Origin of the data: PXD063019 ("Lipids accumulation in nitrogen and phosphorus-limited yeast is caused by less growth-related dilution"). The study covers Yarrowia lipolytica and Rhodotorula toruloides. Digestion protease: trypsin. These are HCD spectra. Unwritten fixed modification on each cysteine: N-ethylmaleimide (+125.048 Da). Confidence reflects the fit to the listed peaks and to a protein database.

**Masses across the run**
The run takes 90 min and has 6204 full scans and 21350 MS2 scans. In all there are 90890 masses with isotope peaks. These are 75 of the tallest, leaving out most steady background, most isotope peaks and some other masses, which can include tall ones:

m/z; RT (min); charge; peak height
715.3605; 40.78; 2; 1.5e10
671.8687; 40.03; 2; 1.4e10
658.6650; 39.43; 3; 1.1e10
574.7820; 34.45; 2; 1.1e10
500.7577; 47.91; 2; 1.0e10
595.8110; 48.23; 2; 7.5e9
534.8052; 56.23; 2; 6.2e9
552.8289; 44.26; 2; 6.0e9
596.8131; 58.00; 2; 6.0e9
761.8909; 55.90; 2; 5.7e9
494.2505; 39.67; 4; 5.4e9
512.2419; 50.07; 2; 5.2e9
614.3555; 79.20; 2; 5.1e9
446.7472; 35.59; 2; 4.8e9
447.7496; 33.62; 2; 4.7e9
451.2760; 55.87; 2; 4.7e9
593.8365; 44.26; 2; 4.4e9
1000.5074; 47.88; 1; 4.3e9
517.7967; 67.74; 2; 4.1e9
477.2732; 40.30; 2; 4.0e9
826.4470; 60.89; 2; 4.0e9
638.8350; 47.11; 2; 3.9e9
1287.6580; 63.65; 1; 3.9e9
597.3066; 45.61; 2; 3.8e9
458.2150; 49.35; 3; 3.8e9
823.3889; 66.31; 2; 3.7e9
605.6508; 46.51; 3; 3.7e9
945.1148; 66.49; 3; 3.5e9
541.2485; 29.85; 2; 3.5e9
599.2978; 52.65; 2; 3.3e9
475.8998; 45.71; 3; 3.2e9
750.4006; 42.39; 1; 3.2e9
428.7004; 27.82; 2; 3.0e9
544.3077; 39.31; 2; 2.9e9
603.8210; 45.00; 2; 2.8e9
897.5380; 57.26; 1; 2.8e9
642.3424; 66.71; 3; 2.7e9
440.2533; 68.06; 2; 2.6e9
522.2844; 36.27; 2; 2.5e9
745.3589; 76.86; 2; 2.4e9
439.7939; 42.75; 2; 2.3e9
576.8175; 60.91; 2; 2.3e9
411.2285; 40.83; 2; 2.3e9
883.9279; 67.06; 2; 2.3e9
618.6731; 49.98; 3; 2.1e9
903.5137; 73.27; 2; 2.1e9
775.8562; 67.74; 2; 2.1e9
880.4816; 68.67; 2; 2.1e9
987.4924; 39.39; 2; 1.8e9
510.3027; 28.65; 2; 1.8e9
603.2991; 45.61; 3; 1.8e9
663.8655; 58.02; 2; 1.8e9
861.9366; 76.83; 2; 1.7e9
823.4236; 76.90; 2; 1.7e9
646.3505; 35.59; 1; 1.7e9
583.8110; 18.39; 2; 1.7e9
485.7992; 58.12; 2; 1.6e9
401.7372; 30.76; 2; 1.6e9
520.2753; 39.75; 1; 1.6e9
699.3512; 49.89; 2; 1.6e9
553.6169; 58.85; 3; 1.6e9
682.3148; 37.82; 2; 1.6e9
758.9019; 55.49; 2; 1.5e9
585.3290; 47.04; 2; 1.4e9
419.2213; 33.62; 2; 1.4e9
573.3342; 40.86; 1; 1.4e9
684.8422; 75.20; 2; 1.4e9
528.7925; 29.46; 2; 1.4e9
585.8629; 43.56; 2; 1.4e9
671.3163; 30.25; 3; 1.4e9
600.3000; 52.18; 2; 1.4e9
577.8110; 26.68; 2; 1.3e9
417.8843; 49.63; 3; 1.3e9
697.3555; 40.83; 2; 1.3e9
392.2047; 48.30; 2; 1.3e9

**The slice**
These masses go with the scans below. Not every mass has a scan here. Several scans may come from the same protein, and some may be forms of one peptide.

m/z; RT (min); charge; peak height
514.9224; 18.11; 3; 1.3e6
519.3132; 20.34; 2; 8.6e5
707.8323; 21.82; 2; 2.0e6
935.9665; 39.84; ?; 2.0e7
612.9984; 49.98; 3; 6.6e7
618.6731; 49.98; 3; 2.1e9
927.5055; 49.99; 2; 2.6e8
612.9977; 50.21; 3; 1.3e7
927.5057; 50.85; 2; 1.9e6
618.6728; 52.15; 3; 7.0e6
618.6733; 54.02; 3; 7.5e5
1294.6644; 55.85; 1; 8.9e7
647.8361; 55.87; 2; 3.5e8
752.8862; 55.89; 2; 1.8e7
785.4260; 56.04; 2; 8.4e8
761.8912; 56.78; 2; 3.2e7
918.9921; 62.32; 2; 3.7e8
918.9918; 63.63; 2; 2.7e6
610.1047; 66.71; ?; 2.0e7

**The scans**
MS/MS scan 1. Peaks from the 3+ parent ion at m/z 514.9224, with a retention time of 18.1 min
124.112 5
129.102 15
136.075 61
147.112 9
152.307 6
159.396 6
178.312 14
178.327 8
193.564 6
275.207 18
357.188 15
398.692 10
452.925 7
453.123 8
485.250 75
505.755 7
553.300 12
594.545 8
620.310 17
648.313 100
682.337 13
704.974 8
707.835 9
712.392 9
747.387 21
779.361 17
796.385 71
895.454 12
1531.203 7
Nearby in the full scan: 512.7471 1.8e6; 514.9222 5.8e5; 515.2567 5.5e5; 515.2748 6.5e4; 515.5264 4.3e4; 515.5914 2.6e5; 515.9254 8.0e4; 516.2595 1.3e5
First choice: RAEQYVNEYN[Deamidated]KK [firm, 98%]
Fragment assignments:
129.102,y1-H2O
136.075,imm. Y
147.112,y1
275.207,y2
357.188,b3
398.692,y6^2
485.250,b4
553.300,y4
648.313,b5
682.337,y5
747.387,b6
779.361,y6-NH3
796.385,y6
895.454,y7

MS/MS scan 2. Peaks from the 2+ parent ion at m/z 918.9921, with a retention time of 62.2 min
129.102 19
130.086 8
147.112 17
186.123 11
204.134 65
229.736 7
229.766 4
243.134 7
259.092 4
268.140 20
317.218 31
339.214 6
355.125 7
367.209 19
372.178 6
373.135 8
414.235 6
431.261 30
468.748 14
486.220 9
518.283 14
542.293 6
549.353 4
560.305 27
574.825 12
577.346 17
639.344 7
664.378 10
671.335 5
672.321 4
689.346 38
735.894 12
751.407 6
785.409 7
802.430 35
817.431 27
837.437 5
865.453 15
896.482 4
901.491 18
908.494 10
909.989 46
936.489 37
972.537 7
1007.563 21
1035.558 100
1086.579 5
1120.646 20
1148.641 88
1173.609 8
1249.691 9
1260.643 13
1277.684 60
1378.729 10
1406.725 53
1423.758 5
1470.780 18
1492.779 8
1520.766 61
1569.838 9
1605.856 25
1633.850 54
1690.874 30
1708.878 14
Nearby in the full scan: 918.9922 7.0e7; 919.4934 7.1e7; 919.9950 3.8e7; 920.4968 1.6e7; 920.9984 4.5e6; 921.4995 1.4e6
First choice: [Gln->pyro-Glu]-QRVPLSSNAVIEENLGK [firm, 99%]
Fragment assignments:
129.102,y1-H2O
130.086,y1-NH3
147.112,y1
186.123,y2-H2O
204.134,y2
243.134,int IE
259.092,int EE
268.140,b2
317.218,y3
339.214,a3
355.125,int EEN-H2O
367.209,b3
372.178,int IEE
373.135,int EEN
414.235,y4-NH3
431.261,y4
468.748,b9^2
486.220,int IEEN
518.283,b10^2
542.293,y5-H2O
549.353,a5
560.305,y5
574.825,b11^2
577.346,b5
639.344,b12^2
664.378,b6
671.335,y6-H2O
672.321,y6-NH3
689.346,y6
735.894,y14^2
751.407,b7
785.409,y7-NH3
802.430,y7
817.431,b15^2
865.453,b8
901.491,y8
908.494,a9
909.989,precursor-H2O^2
936.489,b9
972.537,y9
1007.563,a10
1035.558,b10
1086.579,y10
1120.646,a11
1148.641,b11
1173.609,y11
1249.691,a12
1260.643,y12
1277.684,b12
1378.729,a13
1406.725,b13
1470.780,y14
1492.779,a14
1520.766,b14
1569.838,y15
1605.856,a15
1633.850,b15
1690.874,b16

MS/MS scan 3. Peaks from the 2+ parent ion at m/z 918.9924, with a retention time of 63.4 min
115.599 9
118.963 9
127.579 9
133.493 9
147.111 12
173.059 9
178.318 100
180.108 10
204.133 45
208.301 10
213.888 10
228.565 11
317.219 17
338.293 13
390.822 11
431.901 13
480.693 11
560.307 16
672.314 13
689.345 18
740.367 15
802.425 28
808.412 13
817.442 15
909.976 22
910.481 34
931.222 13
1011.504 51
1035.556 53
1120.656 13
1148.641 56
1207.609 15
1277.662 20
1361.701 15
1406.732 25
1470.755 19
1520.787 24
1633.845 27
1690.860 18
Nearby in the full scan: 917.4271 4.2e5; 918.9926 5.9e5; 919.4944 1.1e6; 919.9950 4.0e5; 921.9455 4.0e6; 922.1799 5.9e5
The same precursor as scan 2. Shared peaks include scan 2's b16, y1, y2, y3, y5, y6, y7 and y14.
First choice: [Gln->pyro-Glu]-QRVPLSSNAVIEENLGK [firm, 99%]
Fragment assignments:
147.111,y1
204.133,y2
317.219,y3
560.307,y5
672.314,y6-NH3
689.345,y6
802.425,y7
808.412,b15-H2O^2
817.442,b15^2
909.976,precursor-H2O^2
910.481,precursor-NH3^2
1035.556,b10
1148.641,b11
1277.662,b12
1406.732,b13
1470.755,y14
1520.787,b14
1633.845,b15
1690.860,b16

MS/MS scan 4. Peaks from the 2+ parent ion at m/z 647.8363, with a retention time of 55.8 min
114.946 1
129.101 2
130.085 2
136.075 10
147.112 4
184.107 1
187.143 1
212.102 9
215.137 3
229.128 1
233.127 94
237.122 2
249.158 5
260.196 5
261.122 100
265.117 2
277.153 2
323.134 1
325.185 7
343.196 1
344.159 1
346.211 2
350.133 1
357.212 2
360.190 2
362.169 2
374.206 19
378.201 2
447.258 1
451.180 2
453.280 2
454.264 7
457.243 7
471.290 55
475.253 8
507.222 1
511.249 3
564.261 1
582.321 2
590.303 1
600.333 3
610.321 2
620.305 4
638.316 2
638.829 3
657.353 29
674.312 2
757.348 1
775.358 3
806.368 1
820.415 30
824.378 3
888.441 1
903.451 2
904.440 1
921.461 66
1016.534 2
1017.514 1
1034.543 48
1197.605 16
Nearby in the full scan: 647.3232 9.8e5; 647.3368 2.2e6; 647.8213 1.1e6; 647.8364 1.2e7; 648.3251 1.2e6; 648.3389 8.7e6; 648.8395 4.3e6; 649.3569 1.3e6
First choice: PYITYGEPNLK [firm, 99%]
Fragment assignments:
129.101,y1-H2O
130.085,y1-NH3
136.075,imm. Y
147.112,y1
184.107,int PN-CO
187.143,int IT-CO
212.102,int PN
215.137,int IT
233.127,a2
237.122,int TY-CO
249.158,int YI-CO
260.196,y2
261.122,b2
265.117,int TY
277.153,int YI
325.185,int PNL
346.211,a3
350.133,int YGE
357.212,y3-NH3
360.190,int YIT-H2O
374.206,b3
378.201,int YIT
447.258,a4
451.180,int TYGE
453.280,y4-H2O
454.264,y4-NH3
457.243,b4-H2O
471.290,y4
475.253,b4
582.321,y5-H2O
590.303,y10-H2O^2
600.333,y5
610.321,a5
620.305,b5-H2O
638.316,b5
638.829,precursor-H2O^2
657.353,y6
806.368,b7-H2O
820.415,y7
824.378,b7
903.451,y8-H2O
904.440,y8-NH3
921.461,y8
1016.534,y9-H2O
1017.514,y9-NH3
1034.543,y9
1197.605,y10

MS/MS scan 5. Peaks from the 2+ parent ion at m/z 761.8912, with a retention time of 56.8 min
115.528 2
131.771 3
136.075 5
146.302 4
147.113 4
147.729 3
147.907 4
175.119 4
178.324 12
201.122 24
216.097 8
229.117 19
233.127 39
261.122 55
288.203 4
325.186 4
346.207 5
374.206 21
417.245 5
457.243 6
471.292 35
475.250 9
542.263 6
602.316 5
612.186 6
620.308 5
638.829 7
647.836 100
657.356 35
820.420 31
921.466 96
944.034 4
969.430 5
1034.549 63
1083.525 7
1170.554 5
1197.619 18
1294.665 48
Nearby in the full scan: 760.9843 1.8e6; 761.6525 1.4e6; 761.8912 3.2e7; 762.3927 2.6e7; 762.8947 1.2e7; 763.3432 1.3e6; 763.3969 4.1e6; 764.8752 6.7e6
Compared with scan 4, the neutral mass is about 228.11 Da heavier. Shared peaks include that scan's y1, y4, y6, y7, y8, y9 and y10. Shifted by that mass: scan 4's b3 to 602.316 (b5 here).
First choice: VEPYITYGEPNLK [firm, 99%]
Fragment assignments:
136.075,imm. Y
147.113,y1
201.122,a2
229.117,b2
233.127,int PY-CO
261.122,int PY
325.186,int PNL
374.206,int PYI
471.292,y4
602.316,b5
638.829,y11-H2O^2
647.836,y11^2
657.356,y6
820.420,y7
921.466,y8
1034.549,y9
1197.619,y10
1294.665,y11

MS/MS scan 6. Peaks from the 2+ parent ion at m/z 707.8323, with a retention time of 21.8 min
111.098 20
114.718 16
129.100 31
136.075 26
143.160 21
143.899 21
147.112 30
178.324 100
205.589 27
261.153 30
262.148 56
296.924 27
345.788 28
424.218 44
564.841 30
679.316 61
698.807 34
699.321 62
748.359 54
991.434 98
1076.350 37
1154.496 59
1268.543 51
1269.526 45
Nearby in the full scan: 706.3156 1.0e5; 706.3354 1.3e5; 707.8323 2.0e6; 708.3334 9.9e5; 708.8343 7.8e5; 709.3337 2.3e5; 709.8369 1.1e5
First choice: RAEQ[Deamidated]YVNEYNK [fair, 70%]
Fragment assignments:
129.100,y1-H2O
136.075,imm. Y
147.112,y1
261.153,y2
424.218,y3
699.321,precursor-NH3^2
748.359,b6
991.434,b8
1154.496,b9
1268.543,b10

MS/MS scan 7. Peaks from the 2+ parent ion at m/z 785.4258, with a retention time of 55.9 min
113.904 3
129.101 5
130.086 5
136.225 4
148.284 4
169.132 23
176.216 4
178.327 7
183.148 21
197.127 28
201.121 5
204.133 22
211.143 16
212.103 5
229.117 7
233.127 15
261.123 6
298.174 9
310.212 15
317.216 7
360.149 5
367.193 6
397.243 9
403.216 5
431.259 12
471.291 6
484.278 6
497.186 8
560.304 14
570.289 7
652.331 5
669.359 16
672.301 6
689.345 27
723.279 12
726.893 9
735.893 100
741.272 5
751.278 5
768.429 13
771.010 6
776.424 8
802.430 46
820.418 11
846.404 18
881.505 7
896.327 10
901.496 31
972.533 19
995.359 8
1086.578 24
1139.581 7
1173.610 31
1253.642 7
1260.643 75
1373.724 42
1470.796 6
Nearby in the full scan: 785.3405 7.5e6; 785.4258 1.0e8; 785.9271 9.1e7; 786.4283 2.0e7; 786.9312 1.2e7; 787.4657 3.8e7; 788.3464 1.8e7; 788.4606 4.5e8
Relative to scan 2, the neutral mass is about 267.13 Da lighter. The peaks in common include scan 2's y7, y8, y9, y10, y11, y12, y14 and y14^2. Shifted by that mass: that scan's b5 to 310.212 (b3 here), b6 to 397.243 (b4 here), b7 to 484.278 (b5 here), b9 to 669.359 (b7 here), b10 to 768.429 (b8 here).
First choice: VPLSSNAVIEENLGK [firm, 99%]
Fragment assignments:
129.101,y1-H2O
130.086,y1-NH3
169.132,a2
183.148,int PL-CO
197.127,b2
201.121,int LS
204.133,y2
211.143,int PL
298.174,int PLS
310.212,b3
317.216,y3
360.149,int SSNA
397.243,b4
431.259,y4
484.278,b5
560.304,y5
570.289,int PLSSNA
652.331,b7-NH3
669.359,b7
689.345,y6
726.893,y14-H2O^2
735.893,y14^2
768.429,b8
776.424,precursor-H2O^2
802.430,y7
881.505,b9
901.496,y8
972.533,y9
1086.578,y10
1139.581,b11
1173.610,y11
1253.642,b12
1260.643,y12
1373.724,y13
1470.796,y14

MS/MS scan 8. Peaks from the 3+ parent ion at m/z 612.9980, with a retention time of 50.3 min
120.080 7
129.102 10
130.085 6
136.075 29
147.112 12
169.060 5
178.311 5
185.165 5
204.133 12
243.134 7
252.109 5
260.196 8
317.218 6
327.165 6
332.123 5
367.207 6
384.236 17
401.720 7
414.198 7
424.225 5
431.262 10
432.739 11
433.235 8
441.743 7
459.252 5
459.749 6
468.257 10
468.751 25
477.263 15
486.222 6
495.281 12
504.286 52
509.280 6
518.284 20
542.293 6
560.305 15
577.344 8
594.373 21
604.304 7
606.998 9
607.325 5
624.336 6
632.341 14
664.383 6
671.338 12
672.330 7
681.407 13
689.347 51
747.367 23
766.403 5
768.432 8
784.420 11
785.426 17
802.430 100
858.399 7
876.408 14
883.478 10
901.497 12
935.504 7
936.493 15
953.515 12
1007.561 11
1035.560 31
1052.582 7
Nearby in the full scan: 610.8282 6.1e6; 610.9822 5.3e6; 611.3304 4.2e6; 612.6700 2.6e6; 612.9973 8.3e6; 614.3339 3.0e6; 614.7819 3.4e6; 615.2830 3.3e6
Same neutral mass as scan 3, in a different charge state, but 13 min earlier. Recurring here: scan 3's b10, y1, y2, y3, y5, y6 and y7.
First choice: [Gln->pyro-Glu]-QRVPLSSNAVIEENLGK [firm, 99%]
Fragment assignments:
129.102,y1-H2O
130.085,y1-NH3
147.112,y1
204.133,y2
243.134,int IE
317.218,y3
367.207,b3
401.720,y7^2
414.198,int ENLG
424.225,b8-H2O^2
431.262,y4
433.235,b8^2
459.749,b9-H2O^2
468.751,b9^2
486.222,int IEEN
509.280,b10-H2O^2
518.284,b10^2
542.293,y5-H2O
560.305,y5
577.344,b5
606.998,precursor-H2O^3
607.325,precursor-NH3^3
664.383,b6
671.338,y6-H2O
672.330,y6-NH3
689.347,y6
784.420,y7-H2O
785.426,y15^2
802.430,y7
883.478,y8-H2O
901.497,y8
936.493,b9
1007.561,a10
1035.560,b10

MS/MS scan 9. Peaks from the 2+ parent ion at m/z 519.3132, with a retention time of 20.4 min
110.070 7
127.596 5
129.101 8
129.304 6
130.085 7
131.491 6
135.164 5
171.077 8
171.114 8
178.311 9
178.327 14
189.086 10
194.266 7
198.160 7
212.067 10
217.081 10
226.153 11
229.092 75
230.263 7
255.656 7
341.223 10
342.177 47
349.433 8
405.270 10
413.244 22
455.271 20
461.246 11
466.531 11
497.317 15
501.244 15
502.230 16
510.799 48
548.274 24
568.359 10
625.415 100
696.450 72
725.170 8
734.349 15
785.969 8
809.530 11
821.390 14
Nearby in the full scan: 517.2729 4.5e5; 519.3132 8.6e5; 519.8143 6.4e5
First choice: NNIAPKPRK [tentative, 55%]
Fragment assignments:
129.101,y1-H2O
130.085,y1-NH3
198.160,int PK-CO
212.067,b2-NH3
226.153,int PK
229.092,b2
342.177,b3
405.270,y7^2
510.799,precursor-NH3^2
625.415,y5
696.450,y6
809.530,y7

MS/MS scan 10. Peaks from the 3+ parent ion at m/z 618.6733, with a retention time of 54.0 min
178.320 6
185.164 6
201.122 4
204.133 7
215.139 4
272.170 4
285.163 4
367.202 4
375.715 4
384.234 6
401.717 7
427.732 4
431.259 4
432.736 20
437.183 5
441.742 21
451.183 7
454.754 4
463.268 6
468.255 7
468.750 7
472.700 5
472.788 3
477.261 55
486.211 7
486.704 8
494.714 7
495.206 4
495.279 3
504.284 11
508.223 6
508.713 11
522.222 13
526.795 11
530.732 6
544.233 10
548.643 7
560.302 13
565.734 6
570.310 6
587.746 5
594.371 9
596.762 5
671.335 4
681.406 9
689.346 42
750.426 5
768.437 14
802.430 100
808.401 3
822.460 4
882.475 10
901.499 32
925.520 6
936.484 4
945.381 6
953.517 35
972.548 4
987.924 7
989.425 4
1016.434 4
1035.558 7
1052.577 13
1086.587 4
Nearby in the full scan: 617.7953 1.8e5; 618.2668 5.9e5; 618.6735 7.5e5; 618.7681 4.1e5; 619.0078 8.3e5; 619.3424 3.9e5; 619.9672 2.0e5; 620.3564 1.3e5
Compared with scan 8, the neutral mass is about 17.03 Da heavier. Shared peaks include that scan's y2, y4, y5, y6, y7, y7^2 and y8. Shifted by that mass, divided by the ion's charge: that scan's b3 to 384.234, b5 to 594.371, b6 to 681.406, b8^2 to 441.742, b9 to 953.517.
First choice: QRVPLSSNAVIEENLGK [firm, 99%]
Fragment assignments:
201.122,int LS
204.133,y2
285.163,b2
367.202,b3-NH3
375.715,b7-H2O^2
384.234,b3
401.717,y7^2
431.259,y4
432.736,b8-H2O^2
441.742,b8^2
468.255,b9-H2O^2
468.750,b9-NH3^2
477.261,b9^2
526.795,b10^2
560.302,y5
594.371,b5
671.335,y6-H2O
681.406,b6
689.346,y6
750.426,b7-H2O
768.437,b7
802.430,y7
882.475,b8
901.499,y8
925.520,a9
936.484,b9-NH3
953.517,b9
972.548,y9
1035.558,b10-NH3
1052.577,b10
1086.587,y10

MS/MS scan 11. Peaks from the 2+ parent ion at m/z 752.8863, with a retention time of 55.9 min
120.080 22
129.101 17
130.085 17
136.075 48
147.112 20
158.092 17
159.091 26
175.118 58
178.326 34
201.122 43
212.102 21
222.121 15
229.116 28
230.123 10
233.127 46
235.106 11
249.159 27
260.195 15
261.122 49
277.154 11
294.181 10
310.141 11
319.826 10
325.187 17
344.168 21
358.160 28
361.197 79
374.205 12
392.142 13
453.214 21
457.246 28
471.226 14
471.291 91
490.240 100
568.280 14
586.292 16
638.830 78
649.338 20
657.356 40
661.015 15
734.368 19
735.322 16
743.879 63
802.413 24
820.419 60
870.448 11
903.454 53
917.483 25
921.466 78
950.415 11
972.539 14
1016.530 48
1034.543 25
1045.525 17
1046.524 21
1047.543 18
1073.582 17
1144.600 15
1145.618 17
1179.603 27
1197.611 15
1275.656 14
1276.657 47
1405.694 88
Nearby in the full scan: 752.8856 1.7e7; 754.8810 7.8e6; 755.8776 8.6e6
First choice: unidentified

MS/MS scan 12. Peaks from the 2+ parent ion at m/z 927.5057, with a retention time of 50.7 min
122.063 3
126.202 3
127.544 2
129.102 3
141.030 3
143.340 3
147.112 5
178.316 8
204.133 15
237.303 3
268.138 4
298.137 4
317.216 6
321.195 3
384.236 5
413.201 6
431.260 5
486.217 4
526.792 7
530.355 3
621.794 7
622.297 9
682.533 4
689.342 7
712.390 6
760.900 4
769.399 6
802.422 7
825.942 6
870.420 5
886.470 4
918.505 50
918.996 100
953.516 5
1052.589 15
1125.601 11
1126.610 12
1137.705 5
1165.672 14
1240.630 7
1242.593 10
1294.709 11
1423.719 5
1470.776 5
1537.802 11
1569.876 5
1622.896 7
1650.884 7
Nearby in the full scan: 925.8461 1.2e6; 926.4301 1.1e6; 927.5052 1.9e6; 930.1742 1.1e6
The same neutral mass as scan 10, at another charge, but 3 min earlier. Recurring here: scan 10's b3, b9, b10, b10^2, y2, y4, y6 and y7.
First choice: QRVPLSSNAVIEENLGK [firm, 99%]
Fragment assignments:
129.102,y1-H2O
147.112,y1
204.133,y2
268.138,b2-NH3
317.216,y3
384.236,b3
431.260,y4
486.217,int IEEN
526.792,b10^2
689.342,y6
712.390,b13^2
760.900,b14-NH3^2
769.399,b14^2
802.422,y7
825.942,b15^2
918.505,precursor-H2O^2
918.996,precursor-NH3^2
953.516,b9
1052.589,b10
1165.672,b11
1294.709,b12
1470.776,y14
1537.802,b14
1569.876,y15
1650.884,b15

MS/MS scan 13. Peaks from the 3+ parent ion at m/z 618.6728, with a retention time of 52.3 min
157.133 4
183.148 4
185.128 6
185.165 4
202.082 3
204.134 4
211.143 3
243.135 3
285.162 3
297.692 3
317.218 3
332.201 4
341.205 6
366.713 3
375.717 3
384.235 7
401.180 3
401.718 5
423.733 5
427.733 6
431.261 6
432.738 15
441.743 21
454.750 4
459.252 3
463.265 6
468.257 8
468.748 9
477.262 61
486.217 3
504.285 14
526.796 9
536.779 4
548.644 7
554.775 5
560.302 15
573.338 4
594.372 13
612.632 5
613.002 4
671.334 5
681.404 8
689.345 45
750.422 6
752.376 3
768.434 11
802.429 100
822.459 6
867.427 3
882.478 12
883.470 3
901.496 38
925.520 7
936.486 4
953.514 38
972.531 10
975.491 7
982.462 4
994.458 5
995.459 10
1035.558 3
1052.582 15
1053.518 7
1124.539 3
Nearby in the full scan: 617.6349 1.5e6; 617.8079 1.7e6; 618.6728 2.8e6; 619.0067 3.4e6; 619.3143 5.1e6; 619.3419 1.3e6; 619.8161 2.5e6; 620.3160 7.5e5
Same neutral mass as scan 12, at another charge, but 2 min later. Recurring here: scan 12's b9, b10, b10^2, y2, y3, y4, y6 and y7.
First choice: QRVPLSSNAVIEENLGK [firm, 99%]
Fragment assignments:
183.148,int PL-CO
202.082,int SN
204.134,y2
211.143,int PL
243.135,int IE
297.692,b5^2
317.218,y3
332.201,b6-H2O^2
341.205,b6^2
375.717,b7-H2O^2
384.235,b3
401.718,y7^2
431.261,y4
432.738,b8-H2O^2
441.743,b8^2
468.257,b9-H2O^2
468.748,b9-NH3^2
477.262,b9^2
486.217,int IEEN
526.796,b10^2
560.302,y5
594.372,b5
613.002,precursor-NH3^3
671.334,y6-H2O
681.404,b6
689.345,y6
750.422,b7-H2O
768.434,b7
802.429,y7
882.478,b8
901.496,y8
925.520,a9
936.486,b9-NH3
953.514,b9
972.531,y9
1035.558,b10-NH3
1052.582,b10

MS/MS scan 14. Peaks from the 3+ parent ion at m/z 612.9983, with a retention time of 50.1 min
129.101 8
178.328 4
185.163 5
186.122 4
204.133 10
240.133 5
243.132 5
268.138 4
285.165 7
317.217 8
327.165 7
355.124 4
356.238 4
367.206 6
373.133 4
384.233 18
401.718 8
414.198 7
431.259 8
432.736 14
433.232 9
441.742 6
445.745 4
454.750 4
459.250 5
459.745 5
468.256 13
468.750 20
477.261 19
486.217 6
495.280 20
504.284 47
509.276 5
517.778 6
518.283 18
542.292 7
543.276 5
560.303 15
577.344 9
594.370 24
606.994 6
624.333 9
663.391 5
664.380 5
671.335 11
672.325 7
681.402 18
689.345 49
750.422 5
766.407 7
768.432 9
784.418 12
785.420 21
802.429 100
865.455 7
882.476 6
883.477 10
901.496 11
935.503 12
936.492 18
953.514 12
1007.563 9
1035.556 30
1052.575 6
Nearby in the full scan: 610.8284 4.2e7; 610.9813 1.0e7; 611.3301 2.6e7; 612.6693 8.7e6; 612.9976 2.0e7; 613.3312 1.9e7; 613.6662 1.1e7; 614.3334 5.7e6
Same precursor as scan 8 and at about the same time. Shared peaks include that scan's y3, y4, y5, y6, y7, y7^2, y8 and y15^2.
First choice: [Gln->pyro-Glu]-QRVPLSSNAVIEENLGK [firm, 99%]
Fragment assignments:
129.101,y1-H2O
186.122,y2-H2O
204.133,y2
243.132,int IE
268.138,b2
317.217,y3
355.124,int EEN-H2O
367.206,b3
373.133,int EEN
401.718,y7^2
414.198,int ENLG
431.259,y4
433.232,b8^2
459.745,b9-H2O^2
468.750,b9^2
486.217,int IEEN
509.276,b10-H2O^2
518.283,b10^2
542.292,y5-H2O
543.276,y5-NH3
560.303,y5
577.344,b5
606.994,precursor-H2O^3
664.380,b6
671.335,y6-H2O
672.325,y6-NH3
689.345,y6
784.418,y7-H2O
785.420,y15^2
802.429,y7
865.455,b8
883.477,y8-H2O
901.496,y8
936.492,b9
1007.563,a10
1035.556,b10

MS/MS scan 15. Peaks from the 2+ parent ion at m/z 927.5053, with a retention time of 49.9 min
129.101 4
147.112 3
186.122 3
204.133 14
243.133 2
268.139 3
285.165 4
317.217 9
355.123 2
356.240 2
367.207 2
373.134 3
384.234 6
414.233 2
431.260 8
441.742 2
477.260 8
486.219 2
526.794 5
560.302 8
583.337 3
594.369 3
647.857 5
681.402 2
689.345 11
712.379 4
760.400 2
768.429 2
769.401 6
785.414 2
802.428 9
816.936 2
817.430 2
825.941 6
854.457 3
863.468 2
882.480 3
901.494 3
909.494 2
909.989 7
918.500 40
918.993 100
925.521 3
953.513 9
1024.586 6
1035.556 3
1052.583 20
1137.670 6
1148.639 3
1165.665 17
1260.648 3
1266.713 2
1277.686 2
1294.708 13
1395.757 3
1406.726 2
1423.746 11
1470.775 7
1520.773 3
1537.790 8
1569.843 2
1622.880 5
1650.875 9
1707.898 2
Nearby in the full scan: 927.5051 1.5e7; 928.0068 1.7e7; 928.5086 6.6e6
Same neutral mass as scan 13, at another charge, but 2 min earlier. Recurring here: scan 13's b10^2, y2, y3, y4, y5, y6, y7 and y8.
First choice: QRVPLSSNAVIEENLGK [firm, 99%]
Fragment assignments:
129.101,y1-H2O
147.112,y1
186.122,y2-H2O
204.133,y2
243.133,int IE
268.139,b2-NH3
285.165,b2
317.217,y3
355.123,int EEN-H2O
356.240,a3
367.207,b3-NH3
373.134,int EEN
384.234,b3
414.233,y4-NH3
431.260,y4
441.742,b8^2
477.260,b9^2
486.219,int IEEN
526.794,b10^2
560.302,y5
583.337,b11^2
594.369,b5
647.857,b12^2
681.402,b6
689.345,y6
712.379,b13^2
760.400,b14-H2O^2
768.429,b7
769.401,b14^2
802.428,y7
816.936,b15-H2O^2
817.430,b15-NH3^2
825.941,b15^2
854.457,b16^2
863.468,y16^2
882.480,b8
901.494,y8
918.500,precursor-H2O^2
918.993,precursor-NH3^2
925.521,a9
953.513,b9
1024.586,a10
1035.556,b10-NH3
1052.583,b10
1137.670,a11
1148.639,b11-NH3
1165.665,b11
1260.648,y12
1266.713,a12
1277.686,b12-NH3
1294.708,b12
1395.757,a13
1406.726,b13-NH3
1423.746,b13
1470.775,y14
1520.773,b14-NH3
1537.790,b14
1569.843,y15
1622.880,a15
1650.875,b15
1707.898,b16

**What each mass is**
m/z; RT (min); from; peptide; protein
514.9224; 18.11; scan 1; RAEQYVNEYN[Deamidated]KK; RHTO0S09e06502g1_1 (A0A061BCB1)
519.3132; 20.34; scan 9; NNIAPKPRK (uncertain); RHTO0S09e06502g1_1 (A0A061BCB1), if the peptide is right
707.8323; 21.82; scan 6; RAEQ[Deamidated]YVNEYNK (uncertain); RHTO0S09e06502g1_1 (A0A061BCB1), if the peptide is right
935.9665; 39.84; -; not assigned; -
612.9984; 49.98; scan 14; [Gln->pyro-Glu]-QRVPLSSNAVIEENLGK; RHTO0S09e06502g1_1 (A0A061BCB1)
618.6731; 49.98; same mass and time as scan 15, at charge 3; QRVPLSSNAVIEENLGK; RHTO0S09e06502g1_1 (A0A061BCB1)
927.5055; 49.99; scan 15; QRVPLSSNAVIEENLGK; RHTO0S09e06502g1_1 (A0A061BCB1)
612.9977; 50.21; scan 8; [Gln->pyro-Glu]-QRVPLSSNAVIEENLGK; RHTO0S09e06502g1_1 (A0A061BCB1)
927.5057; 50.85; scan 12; QRVPLSSNAVIEENLGK; RHTO0S09e06502g1_1 (A0A061BCB1)
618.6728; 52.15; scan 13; QRVPLSSNAVIEENLGK; RHTO0S09e06502g1_1 (A0A061BCB1)
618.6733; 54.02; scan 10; QRVPLSSNAVIEENLGK; RHTO0S09e06502g1_1 (A0A061BCB1)
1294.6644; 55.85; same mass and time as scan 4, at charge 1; PYITYGEPNLK; RHTO0S09e06502g1_1 (A0A061BCB1)
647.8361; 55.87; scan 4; PYITYGEPNLK; RHTO0S09e06502g1_1 (A0A061BCB1)
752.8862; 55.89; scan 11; not assigned; -
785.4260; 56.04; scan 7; VPLSSNAVIEENLGK; RHTO0S09e06502g1_1 (A0A061BCB1)
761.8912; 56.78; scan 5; VEPYITYGEPNLK; RHTO0S09e06502g1_1 (A0A061BCB1)
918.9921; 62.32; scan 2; [Gln->pyro-Glu]-QRVPLSSNAVIEENLGK; RHTO0S09e06502g1_1 (A0A061BCB1)
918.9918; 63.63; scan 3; [Gln->pyro-Glu]-QRVPLSSNAVIEENLGK; RHTO0S09e06502g1_1 (A0A061BCB1)
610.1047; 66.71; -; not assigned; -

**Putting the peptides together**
- Scans 1, 2, 3, 4, 5, 7, 8, 10, 12, 13, 14 and 15: 5 peptides of RHTO0S09e06502g1_1 (RHTO0S_09e06502g, A0A061BCB1). These scans cover residues 47-58, 130-142 and 159-175 of its 243 residues. Scans 6 and 9 may belong here too.